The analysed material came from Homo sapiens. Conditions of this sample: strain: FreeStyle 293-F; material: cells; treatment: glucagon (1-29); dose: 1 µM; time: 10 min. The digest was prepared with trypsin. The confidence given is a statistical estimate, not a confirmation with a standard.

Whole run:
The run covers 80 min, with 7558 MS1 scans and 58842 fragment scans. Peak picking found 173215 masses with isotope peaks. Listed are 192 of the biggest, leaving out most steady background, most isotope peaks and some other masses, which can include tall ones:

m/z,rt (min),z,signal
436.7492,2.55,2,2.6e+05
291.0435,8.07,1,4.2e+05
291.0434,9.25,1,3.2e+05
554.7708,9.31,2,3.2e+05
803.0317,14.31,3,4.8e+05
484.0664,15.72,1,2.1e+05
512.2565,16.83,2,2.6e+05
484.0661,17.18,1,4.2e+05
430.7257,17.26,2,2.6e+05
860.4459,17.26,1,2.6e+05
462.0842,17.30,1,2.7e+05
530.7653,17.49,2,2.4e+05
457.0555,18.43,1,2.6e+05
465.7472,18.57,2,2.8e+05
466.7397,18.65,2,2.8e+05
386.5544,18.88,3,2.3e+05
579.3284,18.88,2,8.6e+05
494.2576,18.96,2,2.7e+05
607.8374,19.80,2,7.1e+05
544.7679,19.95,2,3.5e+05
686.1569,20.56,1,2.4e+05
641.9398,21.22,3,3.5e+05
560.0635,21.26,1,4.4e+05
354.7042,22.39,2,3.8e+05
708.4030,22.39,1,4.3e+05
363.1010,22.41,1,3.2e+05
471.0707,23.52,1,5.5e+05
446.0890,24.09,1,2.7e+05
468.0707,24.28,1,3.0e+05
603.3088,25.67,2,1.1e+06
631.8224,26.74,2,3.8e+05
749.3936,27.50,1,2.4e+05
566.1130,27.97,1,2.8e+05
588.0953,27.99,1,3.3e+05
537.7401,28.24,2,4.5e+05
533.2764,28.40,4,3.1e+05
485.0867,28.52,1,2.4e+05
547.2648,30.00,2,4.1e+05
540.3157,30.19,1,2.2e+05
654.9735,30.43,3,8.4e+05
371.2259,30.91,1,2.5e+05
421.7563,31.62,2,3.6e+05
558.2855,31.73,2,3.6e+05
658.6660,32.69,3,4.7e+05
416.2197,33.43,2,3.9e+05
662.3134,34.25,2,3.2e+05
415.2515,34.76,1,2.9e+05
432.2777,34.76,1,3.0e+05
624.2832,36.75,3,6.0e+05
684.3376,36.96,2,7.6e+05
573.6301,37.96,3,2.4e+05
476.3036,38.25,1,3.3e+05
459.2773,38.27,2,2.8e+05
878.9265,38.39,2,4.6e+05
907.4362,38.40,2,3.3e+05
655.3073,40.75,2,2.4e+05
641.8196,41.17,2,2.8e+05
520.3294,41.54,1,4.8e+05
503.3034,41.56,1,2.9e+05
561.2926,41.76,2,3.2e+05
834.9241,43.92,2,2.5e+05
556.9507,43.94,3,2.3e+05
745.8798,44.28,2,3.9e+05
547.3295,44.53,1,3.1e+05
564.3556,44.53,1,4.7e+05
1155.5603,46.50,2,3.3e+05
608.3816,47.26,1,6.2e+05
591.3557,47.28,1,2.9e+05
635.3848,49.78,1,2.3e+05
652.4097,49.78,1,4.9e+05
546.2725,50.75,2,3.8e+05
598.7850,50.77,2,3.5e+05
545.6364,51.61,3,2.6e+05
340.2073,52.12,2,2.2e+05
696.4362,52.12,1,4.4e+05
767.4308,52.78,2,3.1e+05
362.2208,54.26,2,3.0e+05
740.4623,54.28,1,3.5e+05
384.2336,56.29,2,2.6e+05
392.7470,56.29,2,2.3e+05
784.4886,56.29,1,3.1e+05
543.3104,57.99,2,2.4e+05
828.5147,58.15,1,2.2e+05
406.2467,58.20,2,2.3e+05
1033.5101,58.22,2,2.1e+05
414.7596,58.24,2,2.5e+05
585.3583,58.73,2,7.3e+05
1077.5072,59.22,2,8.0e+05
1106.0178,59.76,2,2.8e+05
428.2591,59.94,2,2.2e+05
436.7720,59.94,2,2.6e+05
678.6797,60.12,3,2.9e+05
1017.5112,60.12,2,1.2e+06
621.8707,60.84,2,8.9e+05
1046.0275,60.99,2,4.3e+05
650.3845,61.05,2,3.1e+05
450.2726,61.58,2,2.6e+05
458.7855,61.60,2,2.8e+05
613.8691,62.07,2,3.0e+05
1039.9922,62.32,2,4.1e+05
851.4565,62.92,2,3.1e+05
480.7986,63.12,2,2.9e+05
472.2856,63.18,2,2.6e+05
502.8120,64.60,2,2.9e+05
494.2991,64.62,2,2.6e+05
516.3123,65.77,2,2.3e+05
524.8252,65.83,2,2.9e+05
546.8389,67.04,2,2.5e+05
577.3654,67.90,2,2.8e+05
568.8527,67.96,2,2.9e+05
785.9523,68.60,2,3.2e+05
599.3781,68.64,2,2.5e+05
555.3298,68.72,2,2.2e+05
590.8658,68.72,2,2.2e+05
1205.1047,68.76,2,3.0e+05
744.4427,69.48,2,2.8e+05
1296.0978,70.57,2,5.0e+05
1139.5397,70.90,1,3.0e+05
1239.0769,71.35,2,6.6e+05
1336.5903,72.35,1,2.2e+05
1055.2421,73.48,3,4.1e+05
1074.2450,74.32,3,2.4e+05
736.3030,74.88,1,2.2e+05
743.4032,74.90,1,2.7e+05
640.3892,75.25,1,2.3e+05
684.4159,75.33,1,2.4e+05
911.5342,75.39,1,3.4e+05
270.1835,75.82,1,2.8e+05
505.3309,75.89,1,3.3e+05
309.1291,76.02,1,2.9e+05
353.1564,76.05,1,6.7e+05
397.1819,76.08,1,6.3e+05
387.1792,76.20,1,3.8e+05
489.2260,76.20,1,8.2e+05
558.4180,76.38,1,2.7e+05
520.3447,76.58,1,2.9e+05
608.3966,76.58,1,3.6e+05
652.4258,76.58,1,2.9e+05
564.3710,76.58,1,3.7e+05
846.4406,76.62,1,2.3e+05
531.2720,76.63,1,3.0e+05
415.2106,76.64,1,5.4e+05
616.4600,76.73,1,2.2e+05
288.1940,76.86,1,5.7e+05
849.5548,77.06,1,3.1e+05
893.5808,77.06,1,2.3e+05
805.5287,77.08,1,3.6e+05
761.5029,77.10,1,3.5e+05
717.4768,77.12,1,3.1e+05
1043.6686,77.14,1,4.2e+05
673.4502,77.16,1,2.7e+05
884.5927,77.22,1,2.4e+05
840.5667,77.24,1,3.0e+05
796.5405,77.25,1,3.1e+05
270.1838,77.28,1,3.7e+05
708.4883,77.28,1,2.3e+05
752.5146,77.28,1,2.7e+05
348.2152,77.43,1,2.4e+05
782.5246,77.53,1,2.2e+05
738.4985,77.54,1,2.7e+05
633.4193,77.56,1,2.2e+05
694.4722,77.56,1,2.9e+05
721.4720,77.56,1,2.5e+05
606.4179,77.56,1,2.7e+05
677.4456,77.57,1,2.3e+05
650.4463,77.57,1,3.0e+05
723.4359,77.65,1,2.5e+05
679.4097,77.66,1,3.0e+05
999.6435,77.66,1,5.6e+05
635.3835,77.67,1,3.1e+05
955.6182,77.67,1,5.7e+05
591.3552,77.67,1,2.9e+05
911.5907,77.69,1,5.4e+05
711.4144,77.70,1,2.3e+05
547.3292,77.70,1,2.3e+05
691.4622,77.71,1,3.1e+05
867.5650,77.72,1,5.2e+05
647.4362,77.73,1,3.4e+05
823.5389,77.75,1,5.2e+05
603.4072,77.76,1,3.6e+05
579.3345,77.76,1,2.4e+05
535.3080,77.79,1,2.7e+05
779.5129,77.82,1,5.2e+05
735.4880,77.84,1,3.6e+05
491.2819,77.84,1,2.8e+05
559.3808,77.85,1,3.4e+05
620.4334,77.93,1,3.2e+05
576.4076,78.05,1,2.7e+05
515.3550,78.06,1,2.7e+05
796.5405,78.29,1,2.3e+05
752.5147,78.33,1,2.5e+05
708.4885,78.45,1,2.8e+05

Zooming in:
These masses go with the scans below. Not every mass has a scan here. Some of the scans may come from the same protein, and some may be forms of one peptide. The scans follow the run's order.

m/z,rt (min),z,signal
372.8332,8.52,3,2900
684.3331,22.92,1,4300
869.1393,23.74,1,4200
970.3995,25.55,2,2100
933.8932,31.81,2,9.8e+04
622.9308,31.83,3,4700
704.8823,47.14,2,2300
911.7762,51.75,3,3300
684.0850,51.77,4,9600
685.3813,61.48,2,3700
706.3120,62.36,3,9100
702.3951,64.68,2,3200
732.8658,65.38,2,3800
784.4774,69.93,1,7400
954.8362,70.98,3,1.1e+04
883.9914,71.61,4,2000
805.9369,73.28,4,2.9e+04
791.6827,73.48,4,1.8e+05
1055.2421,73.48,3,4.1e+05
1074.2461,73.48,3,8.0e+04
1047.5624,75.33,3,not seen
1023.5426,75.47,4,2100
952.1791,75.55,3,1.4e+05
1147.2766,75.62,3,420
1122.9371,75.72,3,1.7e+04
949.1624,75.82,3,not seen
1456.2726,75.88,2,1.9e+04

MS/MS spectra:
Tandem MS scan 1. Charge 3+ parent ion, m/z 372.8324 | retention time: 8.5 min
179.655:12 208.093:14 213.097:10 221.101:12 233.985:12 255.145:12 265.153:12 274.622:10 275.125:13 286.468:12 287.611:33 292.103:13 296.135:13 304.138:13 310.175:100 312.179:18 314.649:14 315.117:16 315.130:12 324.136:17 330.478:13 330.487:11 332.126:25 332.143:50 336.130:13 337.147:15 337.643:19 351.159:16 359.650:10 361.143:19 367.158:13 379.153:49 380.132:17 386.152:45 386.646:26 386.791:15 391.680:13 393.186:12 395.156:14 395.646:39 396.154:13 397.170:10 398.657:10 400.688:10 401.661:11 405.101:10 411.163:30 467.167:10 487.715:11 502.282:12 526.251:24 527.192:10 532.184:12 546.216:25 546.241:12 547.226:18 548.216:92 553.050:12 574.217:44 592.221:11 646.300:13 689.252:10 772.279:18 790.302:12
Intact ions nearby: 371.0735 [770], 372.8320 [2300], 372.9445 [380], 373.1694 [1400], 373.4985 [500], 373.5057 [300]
Top hit: unknown

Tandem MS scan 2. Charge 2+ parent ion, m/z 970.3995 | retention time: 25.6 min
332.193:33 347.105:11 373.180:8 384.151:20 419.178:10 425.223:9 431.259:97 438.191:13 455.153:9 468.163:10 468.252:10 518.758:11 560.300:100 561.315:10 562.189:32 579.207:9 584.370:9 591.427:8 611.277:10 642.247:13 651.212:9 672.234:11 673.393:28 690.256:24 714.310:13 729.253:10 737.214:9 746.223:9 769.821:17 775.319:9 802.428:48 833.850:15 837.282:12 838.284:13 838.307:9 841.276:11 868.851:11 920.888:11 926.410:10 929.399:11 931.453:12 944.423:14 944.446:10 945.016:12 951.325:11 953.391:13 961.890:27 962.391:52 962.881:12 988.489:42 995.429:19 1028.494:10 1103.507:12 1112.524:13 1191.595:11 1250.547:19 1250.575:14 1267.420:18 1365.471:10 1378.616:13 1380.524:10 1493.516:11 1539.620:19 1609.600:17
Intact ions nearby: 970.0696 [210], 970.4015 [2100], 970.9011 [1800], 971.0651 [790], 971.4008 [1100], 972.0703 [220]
Top hit: not identified

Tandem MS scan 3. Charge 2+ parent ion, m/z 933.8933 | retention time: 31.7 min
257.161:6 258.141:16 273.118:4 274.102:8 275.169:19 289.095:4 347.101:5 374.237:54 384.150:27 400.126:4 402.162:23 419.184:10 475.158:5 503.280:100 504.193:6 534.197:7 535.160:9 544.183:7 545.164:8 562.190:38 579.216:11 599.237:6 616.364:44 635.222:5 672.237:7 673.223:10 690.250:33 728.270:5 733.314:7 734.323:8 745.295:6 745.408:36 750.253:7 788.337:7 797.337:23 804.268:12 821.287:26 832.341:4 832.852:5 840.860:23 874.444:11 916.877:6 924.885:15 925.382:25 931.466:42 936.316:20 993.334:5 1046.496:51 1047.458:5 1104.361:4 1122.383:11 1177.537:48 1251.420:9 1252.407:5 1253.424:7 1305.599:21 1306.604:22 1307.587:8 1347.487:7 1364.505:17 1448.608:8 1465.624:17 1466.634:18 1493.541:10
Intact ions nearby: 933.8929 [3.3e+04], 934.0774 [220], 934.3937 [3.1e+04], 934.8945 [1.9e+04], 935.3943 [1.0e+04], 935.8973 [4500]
Top hit: DASQC[Carbamidomethyl]QMDGEEIEVQK
Match probability: 99%
Source protein: Glucagon receptor (GCGR, P47871)
Peaks accounted for: 275.17 -> y2+ +QK; 374.24 -> y3+ +V; 503.28 -> y4+ +E; 616.36 -> y5+ +I; 745.41 -> y6+ +E; 874.44 -> y7+ +E; 931.47 -> y8+ +G; 1046.50 -> y9+ +D; 1177.54 -> y10+ +M; 1305.60 -> y11+ +Q; 1465.62 -> y12+ +C[Carbamidomethyl]; 733.31 -> y12++; 797.34 -> y13++ +Q; 840.86 -> y14++ +S; 274.10 -> b3+ +DAS; 402.16 -> b4+ +Q; 562.19 -> b5+ +C[Carbamidomethyl]; 690.25 -> b6+ +Q; 821.29 -> b7+ +M; 936.32 -> b8+ +D; 993.33 -> b9+ +G; 1122.38 -> b10+ +E; 1251.42 -> b11+ +E; 1364.51 -> b12+ +I; 1493.54 -> b13+ +E; 257.16 -> y2-H2O+; 258.14 -> y2-NH3+; 1448.61 -> y12-NH3+; 788.34 -> y13-H2O++; 832.34 -> y14-NH3++; 384.15 -> b4-H2O+; 544.18 -> b5-H2O+; 545.16 -> b5-NH3+; 672.24 -> b6-H2O+; 673.22 -> b6-NH3+; 804.27 -> b7-NH3+; 1104.36 -> b10-H2O+; 1347.49 -> b12-NH3+; 534.20 -> a5+; 924.89 -> precursor-H2O++; 925.38 -> precursor-NH3++; 289.10 -> internal QC[Carbamidomethyl]; 535.16 -> internal C[Carbamidomethyl]QMD; 1306.60 -> y11+ isotope; 1466.63 -> y12+ isotope

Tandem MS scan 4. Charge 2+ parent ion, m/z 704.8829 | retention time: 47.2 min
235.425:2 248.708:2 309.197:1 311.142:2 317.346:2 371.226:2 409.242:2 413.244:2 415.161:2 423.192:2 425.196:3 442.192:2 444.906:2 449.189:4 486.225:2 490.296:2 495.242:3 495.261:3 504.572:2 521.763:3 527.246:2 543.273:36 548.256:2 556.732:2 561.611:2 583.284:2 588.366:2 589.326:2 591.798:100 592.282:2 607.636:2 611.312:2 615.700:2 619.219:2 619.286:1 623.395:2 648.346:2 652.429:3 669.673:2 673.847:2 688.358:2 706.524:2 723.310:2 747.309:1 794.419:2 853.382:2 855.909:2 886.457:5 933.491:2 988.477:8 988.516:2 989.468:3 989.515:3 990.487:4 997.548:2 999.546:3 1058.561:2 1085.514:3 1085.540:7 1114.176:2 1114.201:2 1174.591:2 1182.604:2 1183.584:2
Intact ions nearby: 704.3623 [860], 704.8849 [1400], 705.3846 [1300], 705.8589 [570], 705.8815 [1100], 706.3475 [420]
Top hit: LLPPPTELVC[Carbamidomethyl]NR
Match probability: 99%
Source protein: Glucagon receptor (GCGR, P47871)
Peaks accounted for: 449.19 -> y3+ +C[Carbamidomethyl]NR; 548.26 -> y4+ +V; 988.48 -> y8+; 1085.54 -> y9+ +P; 543.27 -> y9++; 1182.60 -> y10+ +P; 591.80 -> y10++; 648.35 -> y11++ +L; 486.23 -> y8-NH3++; 583.28 -> y10-NH3++

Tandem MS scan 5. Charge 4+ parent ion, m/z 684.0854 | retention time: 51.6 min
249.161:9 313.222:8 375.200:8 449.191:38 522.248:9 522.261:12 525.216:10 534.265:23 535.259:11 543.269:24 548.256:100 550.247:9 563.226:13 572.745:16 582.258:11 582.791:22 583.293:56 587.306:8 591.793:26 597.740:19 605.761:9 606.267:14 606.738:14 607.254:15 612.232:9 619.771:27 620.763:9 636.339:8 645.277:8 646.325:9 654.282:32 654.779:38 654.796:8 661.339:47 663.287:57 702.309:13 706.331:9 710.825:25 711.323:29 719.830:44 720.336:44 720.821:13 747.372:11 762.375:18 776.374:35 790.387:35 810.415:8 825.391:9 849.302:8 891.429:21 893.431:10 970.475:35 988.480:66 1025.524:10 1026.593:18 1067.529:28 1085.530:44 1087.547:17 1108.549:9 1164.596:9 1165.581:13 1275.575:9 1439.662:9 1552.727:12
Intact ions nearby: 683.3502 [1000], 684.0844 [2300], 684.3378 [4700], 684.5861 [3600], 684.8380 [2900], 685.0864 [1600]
Against scan 4, the neutral mass is about 1324.56 Da heavier. Recurring here: that scan's y3+, y4+, y8+, y9+, y9++ and y10++.
Top hit: LYGDQC[Carbamidomethyl]HHNLSLLPPPTELVC[Carbamidomethyl]NR
Match probability: 99%
Source protein: Glucagon receptor (GCGR, P47871)
Peaks accounted for: 449.19 -> y3+ +C[Carbamidomethyl]NR; 548.26 -> y4+ +V; 661.34 -> y5+ +L; 790.39 -> y6+ +E; 891.43 -> y7+ +T; 988.48 -> y8+ +P; 1085.53 -> y9+ +P; 543.27 -> y9++; 591.79 -> y10++ +P; 563.23 -> b9++; 619.77 -> b10++ +L; 663.29 -> b11++ +S; 719.83 -> b12++ +L; 776.37 -> b13++ +L; 762.38 -> b20+++; 970.48 -> y8-H2O+; 1067.53 -> y9-H2O+; 534.27 -> y9-H2O++; 1164.60 -> y10-H2O+; 1165.58 -> y10-NH3+; 582.79 -> y10-H2O++; 583.29 -> y10-NH3++; 654.28 -> b11-H2O++; 654.78 -> b11-NH3++; 710.83 -> b12-H2O++; 711.32 -> b12-NH3++; 249.16 -> a2+; 522.25 -> internal PPPTE; 720.34 -> b12++ isotope

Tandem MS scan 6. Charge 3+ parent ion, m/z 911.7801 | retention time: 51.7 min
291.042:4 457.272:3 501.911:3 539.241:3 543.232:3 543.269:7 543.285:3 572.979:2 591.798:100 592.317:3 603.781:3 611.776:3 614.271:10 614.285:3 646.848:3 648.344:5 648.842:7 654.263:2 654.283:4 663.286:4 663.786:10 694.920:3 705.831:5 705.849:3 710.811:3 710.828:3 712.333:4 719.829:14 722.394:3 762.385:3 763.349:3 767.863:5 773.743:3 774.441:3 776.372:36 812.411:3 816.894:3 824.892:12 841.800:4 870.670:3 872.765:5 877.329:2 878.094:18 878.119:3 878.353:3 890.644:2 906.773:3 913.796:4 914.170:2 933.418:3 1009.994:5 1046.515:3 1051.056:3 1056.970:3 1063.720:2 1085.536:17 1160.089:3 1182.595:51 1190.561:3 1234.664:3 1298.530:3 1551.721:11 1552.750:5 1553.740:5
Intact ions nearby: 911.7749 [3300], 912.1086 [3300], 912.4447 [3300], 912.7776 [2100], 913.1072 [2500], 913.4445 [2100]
The same neutral mass as scan 5, in a different charge state and at about the same time. Shared peaks include scan 5's b11++, b12++, b13++, y9+, y9++ and y10++.
Top hit: LYGDQC[Carbamidomethyl]HHNLSLLPPPTELVC[Carbamidomethyl]NR
Match probability: 60%
Source protein: Glucagon receptor (GCGR, P47871), if the peptide is right
Peaks accounted for: 1085.54 -> y9+; 543.27 -> y9++; 1182.60 -> y10+ +P; 591.80 -> y10++; 648.34 -> y11++ +L; 663.29 -> b11++; 719.83 -> b12++ +L; 1551.72 -> b13+ +L; 776.37 -> b13++; 824.89 -> b14++ +P; 654.28 -> b11-H2O++; 710.83 -> b12-H2O++; 767.86 -> b13-NH3++; 648.84 -> y11++ isotope

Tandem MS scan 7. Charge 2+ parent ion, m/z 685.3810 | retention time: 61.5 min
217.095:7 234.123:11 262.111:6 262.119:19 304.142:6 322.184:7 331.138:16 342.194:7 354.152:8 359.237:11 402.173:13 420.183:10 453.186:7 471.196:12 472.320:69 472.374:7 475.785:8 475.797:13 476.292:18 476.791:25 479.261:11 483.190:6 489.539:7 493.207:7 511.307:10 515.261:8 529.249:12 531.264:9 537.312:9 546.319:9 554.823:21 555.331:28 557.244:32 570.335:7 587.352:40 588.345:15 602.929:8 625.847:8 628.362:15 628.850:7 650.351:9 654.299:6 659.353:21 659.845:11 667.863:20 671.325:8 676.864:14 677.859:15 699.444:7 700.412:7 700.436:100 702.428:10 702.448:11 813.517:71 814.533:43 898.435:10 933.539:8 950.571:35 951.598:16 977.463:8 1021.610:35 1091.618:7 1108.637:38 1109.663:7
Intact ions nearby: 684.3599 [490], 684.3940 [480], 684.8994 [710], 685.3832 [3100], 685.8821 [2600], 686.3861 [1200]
Top hit: NFSAHLLDLLAR
Match probability: 99%
Source protein: Gamma-tubulin complex component 2 (TUBGCP2, Q9BSJ2)
Peaks accounted for: 359.24 -> y3+ +LAR; 472.32 -> y4+ +L; 587.35 -> y5+ +D; 700.44 -> y6+ +L; 813.52 -> y7+ +L; 950.57 -> y8+ +H; 475.80 -> y8++; 1021.61 -> y9+ +A; 511.31 -> y9++; 1108.64 -> y10+ +S; 554.82 -> y10++; 628.36 -> y11++ +F; 262.12 -> b2+ +NF; 420.18 -> b4+ +SA; 557.24 -> b5+ +H; 898.44 -> b8+ +LLD; 933.54 -> y8-NH3+; 1091.62 -> y10-NH3+; 546.32 -> y10-NH3++; 331.14 -> b3-H2O+; 402.17 -> b4-H2O+; 234.12 -> a2+; 529.25 -> a5+; 676.86 -> precursor-NH3++; 322.18 -> internal AHL; 479.26 -> internal HLLD

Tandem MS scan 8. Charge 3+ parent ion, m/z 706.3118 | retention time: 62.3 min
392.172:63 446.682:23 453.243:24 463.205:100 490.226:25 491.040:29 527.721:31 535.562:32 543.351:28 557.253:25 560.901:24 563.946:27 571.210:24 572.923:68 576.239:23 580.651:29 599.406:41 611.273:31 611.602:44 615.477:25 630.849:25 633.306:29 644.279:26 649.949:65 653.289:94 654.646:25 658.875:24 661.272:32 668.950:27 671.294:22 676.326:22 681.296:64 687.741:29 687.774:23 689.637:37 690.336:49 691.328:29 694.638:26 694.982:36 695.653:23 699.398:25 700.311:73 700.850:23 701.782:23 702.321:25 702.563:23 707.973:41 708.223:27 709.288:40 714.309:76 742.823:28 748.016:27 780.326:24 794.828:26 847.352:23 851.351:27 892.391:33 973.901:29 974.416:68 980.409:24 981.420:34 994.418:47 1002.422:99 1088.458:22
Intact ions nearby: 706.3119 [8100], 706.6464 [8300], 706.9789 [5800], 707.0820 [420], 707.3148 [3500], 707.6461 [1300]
Top hit: IGDDLSVSTWLSDGAVAGC[Carbamidomethyl]R + a calcium ion in place of two protons (+37.947 Da) (site open)
Match probability: 40%
Source protein: Glucagon receptor (GCGR, P47871), if the peptide is right
Peaks accounted for: 392.17 -> y3+ +GC[Carbamidomethyl]R; 463.21 -> y4+ +A; 633.31 -> y6+ +AV; 690.34 -> y7+ +G; 892.39 -> y9+ +SD; 973.90 -> y18++; 1002.42 -> y19++ +G; 700.31 -> precursor-H2O+++

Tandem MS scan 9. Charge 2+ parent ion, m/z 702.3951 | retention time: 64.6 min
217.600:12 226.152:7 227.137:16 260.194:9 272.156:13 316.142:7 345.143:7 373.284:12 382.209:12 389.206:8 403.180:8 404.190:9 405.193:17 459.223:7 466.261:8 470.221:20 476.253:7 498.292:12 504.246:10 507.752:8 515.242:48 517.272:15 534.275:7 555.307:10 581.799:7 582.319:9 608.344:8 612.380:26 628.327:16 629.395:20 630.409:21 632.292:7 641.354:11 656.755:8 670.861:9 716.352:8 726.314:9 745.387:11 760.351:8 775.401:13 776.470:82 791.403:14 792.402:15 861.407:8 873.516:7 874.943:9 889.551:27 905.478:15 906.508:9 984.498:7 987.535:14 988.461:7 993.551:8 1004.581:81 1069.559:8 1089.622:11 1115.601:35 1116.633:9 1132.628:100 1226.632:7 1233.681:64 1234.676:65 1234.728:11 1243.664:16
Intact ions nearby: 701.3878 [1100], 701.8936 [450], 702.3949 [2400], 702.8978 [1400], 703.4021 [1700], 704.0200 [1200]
Top hit: [Carbamidomethyl]-ITQDIFQQLLK
Match probability: 90%
Source protein: Methionine--tRNA ligase, cytoplasmic (MARS1, P56192)
Peaks accounted for: 260.19 -> y2+ +LK; 373.28 -> y3+ +L; 629.40 -> y5+ +QQ; 776.47 -> y6+ +F; 889.55 -> y7+ +I; 1004.58 -> y8+ +D; 1132.63 -> y9+ +Q; 1233.68 -> y10+ +T; 272.16 -> b2+ +[Carbamidomethyl]-IT; 515.24 -> b4+ +QD; 628.33 -> b5+ +I; 775.40 -> b6+ +F; 612.38 -> y5-NH3+; 987.54 -> y8-NH3+; 1115.60 -> y9-NH3+; 608.34 -> y10-H2O++; 382.21 -> b3-H2O+; 404.19 -> internal FQQ; 504.25 -> internal QDIF; 517.27 -> internal IFQQ; 1234.68 -> y10+ isotope

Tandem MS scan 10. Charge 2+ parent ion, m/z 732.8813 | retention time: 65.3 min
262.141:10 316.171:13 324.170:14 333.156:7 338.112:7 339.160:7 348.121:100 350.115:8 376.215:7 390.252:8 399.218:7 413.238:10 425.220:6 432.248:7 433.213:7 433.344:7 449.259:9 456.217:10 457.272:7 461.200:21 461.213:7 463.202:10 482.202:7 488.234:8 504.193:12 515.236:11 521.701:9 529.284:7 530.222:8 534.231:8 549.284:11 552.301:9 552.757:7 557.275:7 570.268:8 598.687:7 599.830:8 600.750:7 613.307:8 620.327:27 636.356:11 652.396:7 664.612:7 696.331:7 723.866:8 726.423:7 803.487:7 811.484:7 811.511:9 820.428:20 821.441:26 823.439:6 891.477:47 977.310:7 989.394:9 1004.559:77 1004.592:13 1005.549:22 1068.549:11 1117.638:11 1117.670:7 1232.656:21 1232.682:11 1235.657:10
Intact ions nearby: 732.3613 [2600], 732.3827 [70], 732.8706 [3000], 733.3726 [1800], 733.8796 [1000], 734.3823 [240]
Top hit: TMDILASLATSVDK
Match probability: 99%
Source protein: Gamma-tubulin complex component 2 (TUBGCP2, Q9BSJ2)
Peaks accounted for: 262.14 -> y2+ +DK; 549.28 -> y5+ +TSV; 620.33 -> y6+ +A; 820.43 -> y8+ +SL; 891.48 -> y9+ +A; 1004.56 -> y10+ +L; 1117.64 -> y11+ +I; 1232.68 -> y12+ +D; 348.12 -> b3+ +TMD; 461.20 -> b4+ +I; 433.21 -> a4+; 723.87 -> precursor-H2O++; 413.24 -> internal DILA

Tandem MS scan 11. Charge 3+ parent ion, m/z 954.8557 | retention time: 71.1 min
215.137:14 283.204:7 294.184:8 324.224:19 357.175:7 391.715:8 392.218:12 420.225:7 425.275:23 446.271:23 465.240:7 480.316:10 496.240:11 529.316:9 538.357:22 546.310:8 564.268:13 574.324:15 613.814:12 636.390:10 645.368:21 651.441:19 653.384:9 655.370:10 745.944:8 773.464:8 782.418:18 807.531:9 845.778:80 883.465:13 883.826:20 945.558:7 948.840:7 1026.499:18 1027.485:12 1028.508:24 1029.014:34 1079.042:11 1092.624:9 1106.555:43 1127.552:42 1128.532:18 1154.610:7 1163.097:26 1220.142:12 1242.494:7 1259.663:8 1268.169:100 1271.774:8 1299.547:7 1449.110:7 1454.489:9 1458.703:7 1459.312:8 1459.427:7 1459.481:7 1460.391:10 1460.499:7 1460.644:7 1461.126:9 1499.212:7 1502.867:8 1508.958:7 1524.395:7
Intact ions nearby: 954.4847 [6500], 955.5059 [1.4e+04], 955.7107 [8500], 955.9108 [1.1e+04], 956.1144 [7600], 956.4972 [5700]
Top hit: TLIPLLGVHEVVFAFVTDEHAQGTLR
Match probability: 99%
Source protein: Glucagon receptor (GCGR, P47871)
Peaks accounted for: 446.27 -> y4+; 574.32 -> y5+ +Q; 645.37 -> y6+ +A; 782.42 -> y7+ +H; 391.72 -> y7++; 1026.50 -> y9+ +DE; 1127.55 -> y10+ +T; 564.27 -> y10++; 613.81 -> y11++ +V; 1028.51 -> y18++; 1106.56 -> y20++ +GV; 1163.10 -> y21++ +L; 1268.17 -> y23++ +PL; 845.78 -> y23+++; 215.14 -> b2+ +TL; 425.28 -> b4+ +IP; 538.36 -> b5+ +L; 651.44 -> b6+ +L; 807.53 -> b8+ +GV; 1271.77 -> b12+; 636.39 -> b12++; 1154.61 -> y21-NH3++; 1259.66 -> y23-NH3++; 948.84 -> precursor-H2O+++; 324.22 -> internal LIP; 480.32 -> internal PLLGV; 1029.01 -> y18++ isotope

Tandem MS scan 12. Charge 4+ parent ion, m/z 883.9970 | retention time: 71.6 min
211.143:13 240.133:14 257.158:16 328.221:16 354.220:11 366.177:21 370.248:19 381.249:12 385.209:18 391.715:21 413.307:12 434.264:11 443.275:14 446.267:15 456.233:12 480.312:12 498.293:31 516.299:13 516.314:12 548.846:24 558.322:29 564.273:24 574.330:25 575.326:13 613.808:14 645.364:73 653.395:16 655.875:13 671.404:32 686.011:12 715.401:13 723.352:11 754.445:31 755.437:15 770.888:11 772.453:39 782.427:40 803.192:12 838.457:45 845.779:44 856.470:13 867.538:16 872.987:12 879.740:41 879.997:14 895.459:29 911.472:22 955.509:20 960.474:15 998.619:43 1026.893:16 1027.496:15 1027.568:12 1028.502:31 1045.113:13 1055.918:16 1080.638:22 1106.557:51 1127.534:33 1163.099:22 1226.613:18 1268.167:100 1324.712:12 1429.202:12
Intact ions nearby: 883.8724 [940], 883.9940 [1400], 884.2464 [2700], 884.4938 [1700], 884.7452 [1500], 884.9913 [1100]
Relative to scan 11, the neutral mass is about 670.41 Da heavier. Recurring here: scan 11's y10+, y10++, y11++, y18++, y20++, y21++, y23++ and y23+++.
Top hit: [Carbamidomethyl]-LAKSTLTLIPLLGVHEVVFAFVTDEHAQGTLR
Match probability: 70%
Source protein: Glucagon receptor (GCGR, P47871), if the peptide is right
Peaks accounted for: 446.27 -> y4+; 574.33 -> y5+ +Q; 645.36 -> y6+ +A; 782.43 -> y7+ +H; 391.72 -> y7++; 911.47 -> y8+ +E; 456.23 -> y8++; 1127.53 -> y10+ +TD; 564.27 -> y10++; 1226.61 -> y11+ +V; 613.81 -> y11++; 895.46 -> y16++; 1028.50 -> y18++ +HE; 686.01 -> y18+++; 1106.56 -> y20++ +GV; 1163.10 -> y21++ +L; 1268.17 -> y23++ +PL; 845.78 -> y23+++; 1324.71 -> y24++ +I; 370.25 -> b3+ +[Carbamidomethyl]-LAK; 558.32 -> b5+ +ST; 671.40 -> b6+ +L; 772.45 -> b7+ +T; 443.28 -> b8++ +L; 998.62 -> b9+ +I; 1045.11 -> b19++; 1080.64 -> b20++ +A; 653.40 -> b6-H2O+; 754.45 -> b7-H2O+; 755.44 -> b7-NH3+; 434.26 -> b8-H2O++; 879.74 -> precursor-NH3++++; 211.14 -> internal IP; 328.22 -> internal LTL; 366.18 -> internal VHE; 381.25 -> internal PLLG; 480.31 -> internal PLLGV; 880.00 -> precursor-NH3++++ isotope

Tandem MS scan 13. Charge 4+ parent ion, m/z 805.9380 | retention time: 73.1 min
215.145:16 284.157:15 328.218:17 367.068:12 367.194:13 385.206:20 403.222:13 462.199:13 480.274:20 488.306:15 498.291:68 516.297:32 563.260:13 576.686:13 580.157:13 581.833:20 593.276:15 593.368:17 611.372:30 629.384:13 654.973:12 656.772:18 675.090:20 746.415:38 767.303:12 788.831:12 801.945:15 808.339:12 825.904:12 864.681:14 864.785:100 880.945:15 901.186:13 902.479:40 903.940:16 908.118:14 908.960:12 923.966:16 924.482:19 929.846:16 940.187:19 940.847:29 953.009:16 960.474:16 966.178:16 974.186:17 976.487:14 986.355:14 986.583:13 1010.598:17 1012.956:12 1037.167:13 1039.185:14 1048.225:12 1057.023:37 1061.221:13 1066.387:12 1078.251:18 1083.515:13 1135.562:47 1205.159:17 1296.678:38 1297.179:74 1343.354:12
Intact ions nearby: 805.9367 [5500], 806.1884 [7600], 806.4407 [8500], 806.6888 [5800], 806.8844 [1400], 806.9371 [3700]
Top hit: STLTLIPLLGVHEVVFAFVTDEH[Carbamidomethyl]AQGTLR
Match probability: 30%
Lower-ranked matches: STLTLIPLLGVHEVVFAFVTDE[Carbamidomethyl]HAQGTLR 5%
Source protein: Glucagon receptor (GCGR, P47871), if the peptide is right
Peaks accounted for (best match): 1083.52 -> y9+; 923.97 -> y16++; 1057.02 -> y18++ +HE; 1296.68 -> y23++; 864.79 -> y23+++; 902.48 -> y24+++ +I; 940.19 -> y25+++ +L; 403.22 -> b4+; 516.30 -> b5+ +L; 629.38 -> b6+ +I; 284.16 -> b3-H2O+; 385.21 -> b4-H2O+; 498.29 -> b5-H2O+; 611.37 -> b6-H2O+; 488.31 -> a5+; 1297.18 -> y23++ isotope

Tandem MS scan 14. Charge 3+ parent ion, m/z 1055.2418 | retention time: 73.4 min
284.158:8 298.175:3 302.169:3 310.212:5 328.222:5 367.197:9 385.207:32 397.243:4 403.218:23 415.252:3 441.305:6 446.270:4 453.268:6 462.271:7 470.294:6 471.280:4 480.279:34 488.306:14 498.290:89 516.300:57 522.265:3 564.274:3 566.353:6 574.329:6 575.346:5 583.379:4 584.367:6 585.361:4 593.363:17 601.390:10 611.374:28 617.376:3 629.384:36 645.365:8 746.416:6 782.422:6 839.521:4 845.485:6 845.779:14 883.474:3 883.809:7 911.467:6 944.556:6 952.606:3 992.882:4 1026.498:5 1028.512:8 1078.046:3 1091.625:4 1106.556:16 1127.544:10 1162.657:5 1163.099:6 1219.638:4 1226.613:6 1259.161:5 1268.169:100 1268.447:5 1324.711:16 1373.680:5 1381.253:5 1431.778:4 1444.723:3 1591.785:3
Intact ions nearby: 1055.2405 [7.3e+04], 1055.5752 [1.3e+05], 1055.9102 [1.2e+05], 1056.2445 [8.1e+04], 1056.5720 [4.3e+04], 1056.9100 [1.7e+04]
Compared with scan 11, this peptide measures about 301.16 Da heavier. Shared peaks include scan 11's y7+, y9+, y10+, y10++, y18++, y20++, y21++ and y23++. Moved by the same mass: that scan's b2+ to 516.30 (b5+ here), b5+ to 839.52 (b8+ here), b6+ to 952.61 (b9+ here).
Top hit: STLTLIPLLGVHEVVFAFVTDEHAQGTLR
Match probability: 99%
Source protein: Glucagon receptor (GCGR, P47871)
Peaks accounted for: 446.27 -> y4+; 574.33 -> y5+ +Q; 645.37 -> y6+ +A; 782.42 -> y7+ +H; 911.47 -> y8+ +E; 1026.50 -> y9+ +D; 1127.54 -> y10+ +T; 564.27 -> y10++; 1226.61 -> y11+ +V; 1373.68 -> y12+ +F; 1444.72 -> y13+ +A; 1591.79 -> y14+ +F; 1028.51 -> y18++; 1078.05 -> y19++ +V; 1106.56 -> y20++ +G; 1163.10 -> y21++ +L; 1219.64 -> y22++ +L; 1268.17 -> y23++ +P; 1324.71 -> y24++ +I; 1381.25 -> y25++ +L; 1431.78 -> y26++ +T; 302.17 -> b3+ +STL; 403.22 -> b4+ +T; 516.30 -> b5+ +L; 629.38 -> b6+ +I; 839.52 -> b8+ +PL; 952.61 -> b9+ +L; 1259.16 -> y23-H2O++; 284.16 -> b3-H2O+; 385.21 -> b4-H2O+; 498.29 -> b5-H2O+; 611.37 -> b6-H2O+; 488.31 -> a5+; 601.39 -> a6+; 310.21 -> internal LTL-H2O; 328.22 -> internal LTL; 441.31 -> internal LTLI; 617.38 -> internal PLLGVH

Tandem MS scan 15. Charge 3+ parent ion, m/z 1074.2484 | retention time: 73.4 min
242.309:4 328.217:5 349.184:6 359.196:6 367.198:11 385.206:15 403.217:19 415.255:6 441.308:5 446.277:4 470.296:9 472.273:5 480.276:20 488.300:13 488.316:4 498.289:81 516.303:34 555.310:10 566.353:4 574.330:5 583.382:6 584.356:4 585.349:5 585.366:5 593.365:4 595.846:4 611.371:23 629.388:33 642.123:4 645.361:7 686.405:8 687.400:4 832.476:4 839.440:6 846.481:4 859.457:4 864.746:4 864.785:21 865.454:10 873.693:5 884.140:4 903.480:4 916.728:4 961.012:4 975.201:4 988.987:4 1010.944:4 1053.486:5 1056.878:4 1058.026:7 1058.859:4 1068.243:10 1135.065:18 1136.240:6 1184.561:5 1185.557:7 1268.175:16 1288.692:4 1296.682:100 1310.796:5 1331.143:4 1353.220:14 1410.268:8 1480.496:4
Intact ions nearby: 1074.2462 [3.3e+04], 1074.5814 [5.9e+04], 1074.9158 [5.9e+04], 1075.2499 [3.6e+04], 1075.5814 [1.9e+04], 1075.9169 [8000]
Top hit: STLTLIPLLGVHEVVFAFVTDEH[Carbamidomethyl]AQGTLR
Match probability: 40%
Source protein: Glucagon receptor (GCGR, P47871), if the peptide is right
Peaks accounted for: 446.28 -> y4+; 574.33 -> y5+ +Q; 645.36 -> y6+ +A; 839.44 -> y7+ +H[Carbamidomethyl]; 1184.56 -> y10+ +TDE; 1135.07 -> y20++; 1296.68 -> y23++ +PLL; 1353.22 -> y24++ +I; 403.22 -> b4+; 516.30 -> b5+ +L; 629.39 -> b6+ +I; 1288.69 -> b23++; 385.21 -> b4-H2O+; 498.29 -> b5-H2O+; 611.37 -> b6-H2O+; 1068.24 -> precursor-H2O+++; 441.31 -> internal LTLI; 1185.56 -> y10+ isotope

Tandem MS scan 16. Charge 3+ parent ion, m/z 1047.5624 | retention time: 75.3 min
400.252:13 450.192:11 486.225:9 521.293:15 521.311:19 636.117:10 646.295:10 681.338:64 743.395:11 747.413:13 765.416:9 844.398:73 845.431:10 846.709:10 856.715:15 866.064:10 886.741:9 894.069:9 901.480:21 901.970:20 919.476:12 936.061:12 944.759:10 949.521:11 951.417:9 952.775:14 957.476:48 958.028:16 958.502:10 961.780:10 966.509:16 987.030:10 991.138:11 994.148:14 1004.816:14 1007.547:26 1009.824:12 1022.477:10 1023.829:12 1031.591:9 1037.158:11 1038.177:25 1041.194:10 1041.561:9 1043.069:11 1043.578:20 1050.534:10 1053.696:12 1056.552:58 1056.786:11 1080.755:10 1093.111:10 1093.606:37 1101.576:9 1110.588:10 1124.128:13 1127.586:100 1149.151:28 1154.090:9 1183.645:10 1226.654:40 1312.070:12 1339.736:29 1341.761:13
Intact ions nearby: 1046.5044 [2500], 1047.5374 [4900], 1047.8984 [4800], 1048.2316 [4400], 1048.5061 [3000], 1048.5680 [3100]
Top hit: SAKLFFDLFLSSFQGLLVAVLYC[Carbamidomethyl]FLNK
Match probability: 90%
Source protein: Glucagon receptor (GCGR, P47871)
Peaks accounted for: 521.31 -> y4+; 681.34 -> y5+ +C[Carbamidomethyl]; 844.40 -> y6+ +Y; 957.48 -> y7+ +L; 1056.55 -> y8+ +V; 1127.59 -> y9+ +A; 1226.65 -> y10+ +V; 1339.74 -> y11+ +L; 400.25 -> b4+; 901.48 -> b16++; 958.03 -> b17++ +L; 1007.55 -> b18++ +V; 1043.07 -> b19++ +A; 1149.15 -> b21++ +VL; 1101.58 -> y19-NH3++; 743.40 -> b13-H2O++; 949.52 -> b17-NH3++; 1041.56 -> precursor-H2O+++; 1043.58 -> b19++ isotope

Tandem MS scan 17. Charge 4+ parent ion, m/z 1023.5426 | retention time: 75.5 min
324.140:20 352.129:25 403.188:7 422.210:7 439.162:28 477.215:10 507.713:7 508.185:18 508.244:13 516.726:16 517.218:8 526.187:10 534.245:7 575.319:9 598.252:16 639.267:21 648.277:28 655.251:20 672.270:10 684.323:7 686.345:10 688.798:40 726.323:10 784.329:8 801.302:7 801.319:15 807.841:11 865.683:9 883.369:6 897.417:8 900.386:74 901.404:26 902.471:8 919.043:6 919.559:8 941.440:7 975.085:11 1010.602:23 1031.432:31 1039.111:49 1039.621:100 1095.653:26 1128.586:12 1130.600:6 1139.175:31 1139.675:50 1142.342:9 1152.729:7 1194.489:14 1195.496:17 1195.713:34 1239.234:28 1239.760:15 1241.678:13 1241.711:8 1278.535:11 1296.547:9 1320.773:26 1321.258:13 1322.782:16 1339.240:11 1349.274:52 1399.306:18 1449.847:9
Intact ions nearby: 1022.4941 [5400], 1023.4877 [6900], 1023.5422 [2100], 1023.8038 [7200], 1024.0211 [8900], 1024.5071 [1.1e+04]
Top hit: [Carbamidomethyl]-MYSSFQVMYTVGYSLSLGALLLALAILGGLSKLHC[Carbamidomethyl]TR
Match probability: 65%
Lower-ranked matches: M[Carbamidomethyl]YSSFQVMYTVGYSLSLGALLLALAILGGLSKLHC[Carbamidomethyl]TR 10%
Source protein: Glucagon receptor (GCGR, P47871), if the peptide is right
Peaks accounted for (best match): 686.35 -> y5+; 1128.59 -> y10+; 1241.68 -> y11+ +L; 975.09 -> y18++; 1010.60 -> y19++ +A; 1039.11 -> y20++ +G; 1095.65 -> y21++ +L; 1139.18 -> y22++ +S; 1195.71 -> y23++ +L; 1239.23 -> y24++ +S; 1320.77 -> y25++ +Y; 1349.27 -> y26++ +G; 352.13 -> b2+ +[Carbamidomethyl]-MY; 439.16 -> b3+ +S; 526.19 -> b4+ +S; 801.32 -> b6+ +FQ; 900.39 -> b7+ +V; 1031.43 -> b8+ +M; 1194.49 -> b9+ +Y; 508.19 -> b4-H2O+; 655.25 -> b5-H2O+; 883.37 -> b7-NH3+; 324.14 -> a2+; 1039.62 -> y20++ isotope; 1139.68 -> y22++ isotope; 1195.50 -> b9+ isotope

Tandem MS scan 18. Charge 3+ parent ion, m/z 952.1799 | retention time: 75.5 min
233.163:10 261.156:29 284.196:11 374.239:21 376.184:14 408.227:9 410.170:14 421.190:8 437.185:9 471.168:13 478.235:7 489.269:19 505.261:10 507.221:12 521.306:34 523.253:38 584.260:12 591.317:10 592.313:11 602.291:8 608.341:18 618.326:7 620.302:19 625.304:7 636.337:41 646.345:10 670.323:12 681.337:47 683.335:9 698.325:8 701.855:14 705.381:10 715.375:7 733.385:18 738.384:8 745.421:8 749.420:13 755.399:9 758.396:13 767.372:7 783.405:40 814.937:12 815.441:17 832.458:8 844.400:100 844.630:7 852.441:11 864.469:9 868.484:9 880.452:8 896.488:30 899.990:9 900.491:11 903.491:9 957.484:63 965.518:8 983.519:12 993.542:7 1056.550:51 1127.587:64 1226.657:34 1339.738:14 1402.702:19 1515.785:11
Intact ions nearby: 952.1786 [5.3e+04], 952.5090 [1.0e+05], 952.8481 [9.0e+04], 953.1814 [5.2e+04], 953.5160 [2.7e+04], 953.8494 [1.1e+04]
Relative to scan 16, the neutral mass is about 286.15 Da lighter. Recurring here: that scan's y4+, y5+, y6+, y7+, y8+, y9+, y10+ and y11+.
Top hit: LFFDLFLSSFQGLLVAVLYC[Carbamidomethyl]FLNK
Match probability: 99%
Source protein: Glucagon receptor (GCGR, P47871)
Peaks accounted for: 374.24 -> y3+ +LNK; 521.31 -> y4+ +F; 681.34 -> y5+ +C[Carbamidomethyl]; 844.40 -> y6+ +Y; 957.48 -> y7+ +L; 1056.55 -> y8+ +V; 1127.59 -> y9+ +A; 1226.66 -> y10+ +V; 1339.74 -> y11+ +L; 261.16 -> b2+ +LF; 408.23 -> b3+ +F; 523.25 -> b4+ +D; 636.34 -> b5+ +L; 783.41 -> b6+ +F; 896.49 -> b7+ +L; 983.52 -> b8+ +S; 1402.70 -> b12+; 1515.79 -> b13+ +L; 618.33 -> b5-H2O+; 965.52 -> b8-H2O+; 233.16 -> a2+; 608.34 -> a5+; 284.20 -> internal GLL; 376.18 -> internal FDL; 410.17 -> internal FFD; 421.19 -> internal C[Carbamidomethyl]FL; 437.19 -> internal LYC[Carbamidomethyl]; 471.17 -> internal YC[Carbamidomethyl]F; 489.27 -> internal DLFL

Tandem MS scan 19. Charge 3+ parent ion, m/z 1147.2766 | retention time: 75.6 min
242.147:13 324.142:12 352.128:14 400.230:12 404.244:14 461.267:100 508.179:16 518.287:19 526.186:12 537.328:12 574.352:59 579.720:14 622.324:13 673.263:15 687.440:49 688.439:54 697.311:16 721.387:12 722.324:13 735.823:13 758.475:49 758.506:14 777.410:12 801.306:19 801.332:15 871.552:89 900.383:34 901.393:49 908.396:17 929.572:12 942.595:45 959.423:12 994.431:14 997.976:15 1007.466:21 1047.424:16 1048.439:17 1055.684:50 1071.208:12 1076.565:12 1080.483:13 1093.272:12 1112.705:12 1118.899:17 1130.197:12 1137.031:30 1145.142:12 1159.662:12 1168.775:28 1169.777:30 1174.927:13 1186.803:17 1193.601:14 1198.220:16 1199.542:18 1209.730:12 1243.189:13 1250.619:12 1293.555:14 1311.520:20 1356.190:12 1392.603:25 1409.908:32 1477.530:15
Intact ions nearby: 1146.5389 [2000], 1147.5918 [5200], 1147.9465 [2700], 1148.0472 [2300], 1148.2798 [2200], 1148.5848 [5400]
Top hit: [Carbamidomethyl]-MYSSFQVM[Oxidation]YTVGYSLSLGALLLALAILGGLSK
Match probability: 70%
Source protein: Glucagon receptor (GCGR, P47871), if the peptide is right
Peaks accounted for: 404.24 -> y4+; 461.27 -> y5+ +G; 574.35 -> y6+ +L; 687.44 -> y7+ +I; 758.48 -> y8+ +A; 871.55 -> y9+ +L; 942.60 -> y10+ +A; 1055.68 -> y11+ +L; 1168.78 -> y12+ +L; 1409.91 -> y15+ +GAL; 352.13 -> b2+ +[Carbamidomethyl]-MY; 673.26 -> b5+ +SSF; 801.33 -> b6+ +Q; 900.38 -> b7+ +V; 1047.42 -> b8+ +M[Oxidation]; 1311.52 -> b10+ +YT; 508.18 -> b4-H2O+; 1392.60 -> b11-H2O+; 324.14 -> a2+; 242.15 -> internal LGA; 1169.78 -> y12+ isotope

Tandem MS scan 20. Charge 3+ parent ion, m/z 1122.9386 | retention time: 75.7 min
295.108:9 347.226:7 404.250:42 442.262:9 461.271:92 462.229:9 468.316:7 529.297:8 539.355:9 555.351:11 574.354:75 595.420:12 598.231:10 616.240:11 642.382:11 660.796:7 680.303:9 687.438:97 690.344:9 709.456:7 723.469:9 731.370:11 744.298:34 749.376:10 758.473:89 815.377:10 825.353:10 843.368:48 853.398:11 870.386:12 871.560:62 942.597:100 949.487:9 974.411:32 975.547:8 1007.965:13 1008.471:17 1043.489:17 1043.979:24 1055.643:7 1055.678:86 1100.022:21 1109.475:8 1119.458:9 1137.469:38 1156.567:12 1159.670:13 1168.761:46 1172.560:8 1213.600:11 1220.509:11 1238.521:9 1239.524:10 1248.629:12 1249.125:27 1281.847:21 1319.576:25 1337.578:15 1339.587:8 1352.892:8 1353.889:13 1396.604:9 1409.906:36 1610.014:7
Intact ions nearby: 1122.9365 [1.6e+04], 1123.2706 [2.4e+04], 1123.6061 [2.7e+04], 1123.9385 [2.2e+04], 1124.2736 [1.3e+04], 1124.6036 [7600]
Top hit: MYSSFQVMYTVGYSLSLGALLLALAILGGLSK
Match probability: 99%
Source protein: Glucagon receptor (GCGR, P47871)
Peaks accounted for: 347.23 -> y3+ +LSK; 404.25 -> y4+ +G; 461.27 -> y5+ +G; 574.35 -> y6+ +L; 687.44 -> y7+ +I; 758.47 -> y8+ +A; 871.56 -> y9+ +L; 942.60 -> y10+ +A; 1055.68 -> y11+ +L; 1168.76 -> y12+ +L; 1281.85 -> y13+ +L; 1352.89 -> y14+ +A; 1409.91 -> y15+ +G; 1610.01 -> y17+ +SL; 295.11 -> b2+ +MY; 616.24 -> b5+ +SSF; 744.30 -> b6+ +Q; 843.37 -> b7+ +V; 974.41 -> b8+ +M; 1137.47 -> b9+ +Y; 1238.52 -> b10+ +T; 1337.58 -> b11+ +V; 598.23 -> b5-H2O+; 825.35 -> b7-H2O+; 1119.46 -> b9-H2O+; 1220.51 -> b10-H2O+; 1319.58 -> b11-H2O+; 815.38 -> a7+; 1109.48 -> a9+; 462.23 -> internal SFQV; 1239.52 -> b10+ isotope; 1353.89 -> y14+ isotope

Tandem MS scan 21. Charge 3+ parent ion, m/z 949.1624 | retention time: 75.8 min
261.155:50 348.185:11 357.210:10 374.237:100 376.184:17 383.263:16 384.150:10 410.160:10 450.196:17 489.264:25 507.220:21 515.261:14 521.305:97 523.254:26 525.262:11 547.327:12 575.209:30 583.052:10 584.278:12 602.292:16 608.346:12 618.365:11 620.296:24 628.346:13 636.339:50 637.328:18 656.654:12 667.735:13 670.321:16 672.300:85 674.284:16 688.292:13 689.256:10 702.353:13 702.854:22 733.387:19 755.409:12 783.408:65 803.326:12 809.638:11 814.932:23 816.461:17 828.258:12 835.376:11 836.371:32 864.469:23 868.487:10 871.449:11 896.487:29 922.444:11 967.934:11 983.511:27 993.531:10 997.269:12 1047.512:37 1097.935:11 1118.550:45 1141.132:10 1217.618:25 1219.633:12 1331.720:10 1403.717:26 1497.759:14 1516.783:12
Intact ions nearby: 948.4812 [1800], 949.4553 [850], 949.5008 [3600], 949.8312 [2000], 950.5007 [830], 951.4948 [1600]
Compared with scan 18, the neutral mass is about 9.05 Da lighter. Shared peaks include scan 18's b2+, b4+, b5+, b6+, b7+, b8+, y3+ and y4+. Moved by the same mass: scan 18's y5+ to 672.30, y8+ to 1047.51, y9+ to 1118.55.
Top hit: LFFDLFLSSFQGLLVAVLYC[Trioxidation]FLNK
Match probability: 90%
Source protein: Glucagon receptor (GCGR, P47871)
Peaks accounted for: 374.24 -> y3+ +LNK; 521.31 -> y4+ +F; 672.30 -> y5+ +C[Trioxidation]; 1047.51 -> y8+ +VLY; 1118.55 -> y9+ +A; 814.93 -> y14++; 1219.63 -> y21++; 261.16 -> b2+ +LF; 523.25 -> b4+ +FD; 636.34 -> b5+ +L; 783.41 -> b6+ +F; 896.49 -> b7+ +L; 983.51 -> b8+ +S; 1217.62 -> b10+ +SF; 357.21 -> y3-NH3+; 1497.76 -> b13-H2O+; 608.35 -> a5+; 755.41 -> a6+; 868.49 -> a7+; 376.18 -> internal FDL; 383.26 -> internal GLLV; 450.20 -> internal SSFQ; 489.26 -> internal DLFL

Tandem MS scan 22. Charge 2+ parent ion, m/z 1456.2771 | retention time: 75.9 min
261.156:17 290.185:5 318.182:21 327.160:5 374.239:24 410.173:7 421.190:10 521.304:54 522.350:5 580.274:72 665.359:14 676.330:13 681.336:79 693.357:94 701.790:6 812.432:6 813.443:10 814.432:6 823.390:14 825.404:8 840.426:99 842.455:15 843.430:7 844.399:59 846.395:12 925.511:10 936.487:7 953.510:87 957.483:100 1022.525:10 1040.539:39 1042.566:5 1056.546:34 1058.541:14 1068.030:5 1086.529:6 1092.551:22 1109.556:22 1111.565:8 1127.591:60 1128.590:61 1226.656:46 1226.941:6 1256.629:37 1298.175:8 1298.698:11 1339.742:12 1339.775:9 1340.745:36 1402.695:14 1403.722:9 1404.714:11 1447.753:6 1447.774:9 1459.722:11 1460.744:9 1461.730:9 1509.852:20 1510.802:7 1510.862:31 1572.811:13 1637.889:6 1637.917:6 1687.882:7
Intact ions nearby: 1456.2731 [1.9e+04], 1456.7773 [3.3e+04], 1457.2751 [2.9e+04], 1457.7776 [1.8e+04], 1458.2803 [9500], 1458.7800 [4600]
Against scan 18, this peptide measures about 57.02 Da heavier. The peaks in common include that scan's y3+, y4+, y5+, y6+, y7+, y8+, y10+ and y11+. Moved by the same mass: scan 18's b2+ to 318.18, b4+ to 580.27, b5+ to 693.36, b6+ to 840.43, b7+ to 953.51.
Top hit: [Carbamidomethyl]-LFFDLFLSSFQGLLVAVLYC[Carbamidomethyl]FLNK
Match probability: 75%
Source protein: Glucagon receptor (GCGR, P47871), if the peptide is right
Peaks accounted for: 261.16 -> y2+ +NK; 374.24 -> y3+ +L; 521.30 -> y4+ +F; 681.34 -> y5+ +C[Carbamidomethyl]; 844.40 -> y6+ +Y; 957.48 -> y7+ +L; 1056.55 -> y8+ +V; 1226.66 -> y10+ +VA; 1339.74 -> y11+ +L; 1509.85 -> y13+ +GL; 1637.92 -> y14+ +Q; 318.18 -> b2+ +[Carbamidomethyl]-LF; 580.27 -> b4+ +FD; 693.36 -> b5+ +L; 840.43 -> b6+ +F; 953.51 -> b7+ +L; 1040.54 -> b8+ +S; 1127.59 -> b9+ +S; 1402.70 -> b11+ +FQ; 1459.72 -> b12+ +G; 1572.81 -> b13+ +L; 1022.53 -> b8-H2O+; 1109.56 -> b9-H2O+; 1256.63 -> b10-H2O+; 290.19 -> a2+; 665.36 -> a5+; 812.43 -> a6+; 925.51 -> a7+; 1447.75 -> precursor-NH3++; 410.17 -> internal FFD; 421.19 -> internal C[Carbamidomethyl]FL; 1128.59 -> b9+ isotope; 1510.86 -> y13+ isotope

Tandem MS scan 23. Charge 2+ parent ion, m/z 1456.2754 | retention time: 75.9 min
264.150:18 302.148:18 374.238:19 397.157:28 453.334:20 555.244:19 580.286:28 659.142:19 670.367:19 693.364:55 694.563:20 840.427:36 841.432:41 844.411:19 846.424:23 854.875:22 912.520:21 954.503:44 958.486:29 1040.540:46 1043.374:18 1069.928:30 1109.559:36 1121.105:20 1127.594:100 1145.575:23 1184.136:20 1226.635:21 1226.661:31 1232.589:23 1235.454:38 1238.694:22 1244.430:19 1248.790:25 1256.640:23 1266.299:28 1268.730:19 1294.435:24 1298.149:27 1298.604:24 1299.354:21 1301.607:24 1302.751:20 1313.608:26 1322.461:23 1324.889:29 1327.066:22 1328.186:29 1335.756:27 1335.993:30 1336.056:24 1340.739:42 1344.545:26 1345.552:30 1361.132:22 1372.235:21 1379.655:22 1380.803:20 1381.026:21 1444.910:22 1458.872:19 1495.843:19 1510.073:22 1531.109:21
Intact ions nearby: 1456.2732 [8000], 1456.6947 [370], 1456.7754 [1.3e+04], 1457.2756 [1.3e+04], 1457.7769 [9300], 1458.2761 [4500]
Top hit: [Carbamidomethyl]-LFFDLFLSSFQGLLVAVLYC[Carbamidomethyl]FLNK
Match probability: 40%
Source protein: Glucagon receptor (GCGR, P47871), if the peptide is right
Peaks accounted for: 374.24 -> y3+ +LNK; 844.41 -> y6+ +YC[Carbamidomethyl]F; 1226.66 -> y10+; 580.29 -> b4+; 693.36 -> b5+ +L; 840.43 -> b6+ +F; 1040.54 -> b8+ +LS; 1127.59 -> b9+ +S; 1109.56 -> b9-H2O+; 1256.64 -> b10-H2O+

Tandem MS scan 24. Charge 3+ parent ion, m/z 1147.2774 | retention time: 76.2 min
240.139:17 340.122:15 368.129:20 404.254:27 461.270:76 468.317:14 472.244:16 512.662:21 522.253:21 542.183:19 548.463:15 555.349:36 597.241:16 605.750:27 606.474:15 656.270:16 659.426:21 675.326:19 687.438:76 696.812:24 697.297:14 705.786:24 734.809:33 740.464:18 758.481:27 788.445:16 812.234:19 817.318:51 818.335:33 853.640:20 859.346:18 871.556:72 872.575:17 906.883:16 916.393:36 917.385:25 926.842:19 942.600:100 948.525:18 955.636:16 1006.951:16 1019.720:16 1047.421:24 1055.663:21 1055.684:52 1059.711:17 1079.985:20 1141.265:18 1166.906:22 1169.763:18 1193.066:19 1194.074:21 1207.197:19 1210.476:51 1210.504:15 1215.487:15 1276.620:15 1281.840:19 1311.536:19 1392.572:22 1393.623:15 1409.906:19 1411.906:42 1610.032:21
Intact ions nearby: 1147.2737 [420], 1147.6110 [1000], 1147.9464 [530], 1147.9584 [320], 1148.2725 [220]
Compared with scan 20, the neutral mass is about 73.02 Da heavier. The peaks in common include that scan's y7+, y8+, y9+, y10+, y11+, y13+, y15+ and y17+. Shifted by that mass: that scan's b2+ to 368.13, b6+ to 817.32, b7+ to 916.39, b8+ to 1047.42, b9+ to 1210.50.
Top hit: [Carbamidomethyl]-M[Oxidation]YSSFQVMYTVGYSLSLGALLLALAILGGLSK
Match probability: 70%
Source protein: Glucagon receptor (GCGR, P47871), if the peptide is right
Peaks accounted for: 404.25 -> y4+; 461.27 -> y5+ +G; 687.44 -> y7+ +IL; 758.48 -> y8+ +A; 871.56 -> y9+ +L; 942.60 -> y10+ +A; 1055.68 -> y11+ +L; 1281.84 -> y13+ +LL; 1409.91 -> y15+ +GA; 1610.03 -> y17+ +SL; 368.13 -> b2+ +[Carbamidomethyl]-M[Oxidation]Y; 542.18 -> b4+ +SS; 817.32 -> b6+ +FQ; 916.39 -> b7+ +V; 1047.42 -> b8+ +M; 1210.50 -> b9+ +Y; 1311.54 -> b10+ +T; 740.46 -> y8-H2O+; 1392.57 -> b11-H2O+; 1141.27 -> precursor-H2O+++

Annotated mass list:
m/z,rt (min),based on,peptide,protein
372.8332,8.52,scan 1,unlabelled,-
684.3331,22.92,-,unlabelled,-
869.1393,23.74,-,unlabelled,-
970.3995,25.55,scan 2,unlabelled,-
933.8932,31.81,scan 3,DASQC[Carbamidomethyl]QMDGEEIEVQK,GCGR
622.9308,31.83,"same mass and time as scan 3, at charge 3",DASQC[Carbamidomethyl]QMDGEEIEVQK,GCGR
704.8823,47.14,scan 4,LLPPPTELVC[Carbamidomethyl]NR,GCGR
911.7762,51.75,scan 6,LYGDQC[Carbamidomethyl]HHNLSLLPPPTELVC[Carbamidomethyl]NR (uncertain),"GCGR, if the peptide is right"
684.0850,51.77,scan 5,LYGDQC[Carbamidomethyl]HHNLSLLPPPTELVC[Carbamidomethyl]NR,GCGR
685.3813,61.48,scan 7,NFSAHLLDLLAR,TUBGCP2
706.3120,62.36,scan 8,IGDDLSVSTWLSDGAVAGC[Carbamidomethyl]R + a calcium ion in place of two protons (+37.947 Da) (site open) (only a guess),"GCGR, if the peptide is right"
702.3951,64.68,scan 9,[Carbamidomethyl]-ITQDIFQQLLK,MARS1
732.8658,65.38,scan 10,TMDILASLATSVDK,TUBGCP2
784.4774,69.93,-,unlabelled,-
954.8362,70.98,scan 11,TLIPLLGVHEVVFAFVTDEHAQGTLR,GCGR
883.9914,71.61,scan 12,[Carbamidomethyl]-LAKSTLTLIPLLGVHEVVFAFVTDEHAQGTLR (uncertain),"GCGR, if the peptide is right"
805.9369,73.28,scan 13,STLTLIPLLGVHEVVFAFVTDEH[Carbamidomethyl]AQGTLR (only a guess),"GCGR, if the peptide is right"
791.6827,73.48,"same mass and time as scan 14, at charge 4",STLTLIPLLGVHEVVFAFVTDEHAQGTLR,GCGR
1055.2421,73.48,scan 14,STLTLIPLLGVHEVVFAFVTDEHAQGTLR,GCGR
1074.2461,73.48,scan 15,STLTLIPLLGVHEVVFAFVTDEH[Carbamidomethyl]AQGTLR (only a guess),"GCGR, if the peptide is right"
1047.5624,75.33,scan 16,SAKLFFDLFLSSFQGLLVAVLYC[Carbamidomethyl]FLNK,GCGR
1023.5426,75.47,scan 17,[Carbamidomethyl]-MYSSFQVMYTVGYSLSLGALLLALAILGGLSKLHC[Carbamidomethyl]TR (uncertain),"GCGR, if the peptide is right"
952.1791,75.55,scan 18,LFFDLFLSSFQGLLVAVLYC[Carbamidomethyl]FLNK,GCGR
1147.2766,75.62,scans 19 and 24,[Carbamidomethyl]-M[Oxidation]YSSFQVMYTVGYSLSLGALLLALAILGGLSK (uncertain),"GCGR, if the peptide is right"
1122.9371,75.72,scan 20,MYSSFQVMYTVGYSLSLGALLLALAILGGLSK,GCGR
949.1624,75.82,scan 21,LFFDLFLSSFQGLLVAVLYC[Trioxidation]FLNK,GCGR
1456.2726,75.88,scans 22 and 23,[Carbamidomethyl]-LFFDLFLSSFQGLLVAVLYC[Carbamidomethyl]FLNK (uncertain),"GCGR, if the peptide is right"

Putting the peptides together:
- Scans 3, 4, 5, 11, 14, 16, 18, 20 and 21: 8 peptides of Glucagon receptor (GCGR, P47871). These scans cover residues 38-60, 117-132, 137-168 and 350-405 of its 477 residues. Scans 6, 8, 12, 13, 15, 17, 19, 22, 23 and 24 may belong here too.
- Scans 7 and 10: 2 peptides of Gamma-tubulin complex component 2 (TUBGCP2, Q9BSJ2). These scans cover residues 334-347 and 828-839 of its 902 residues.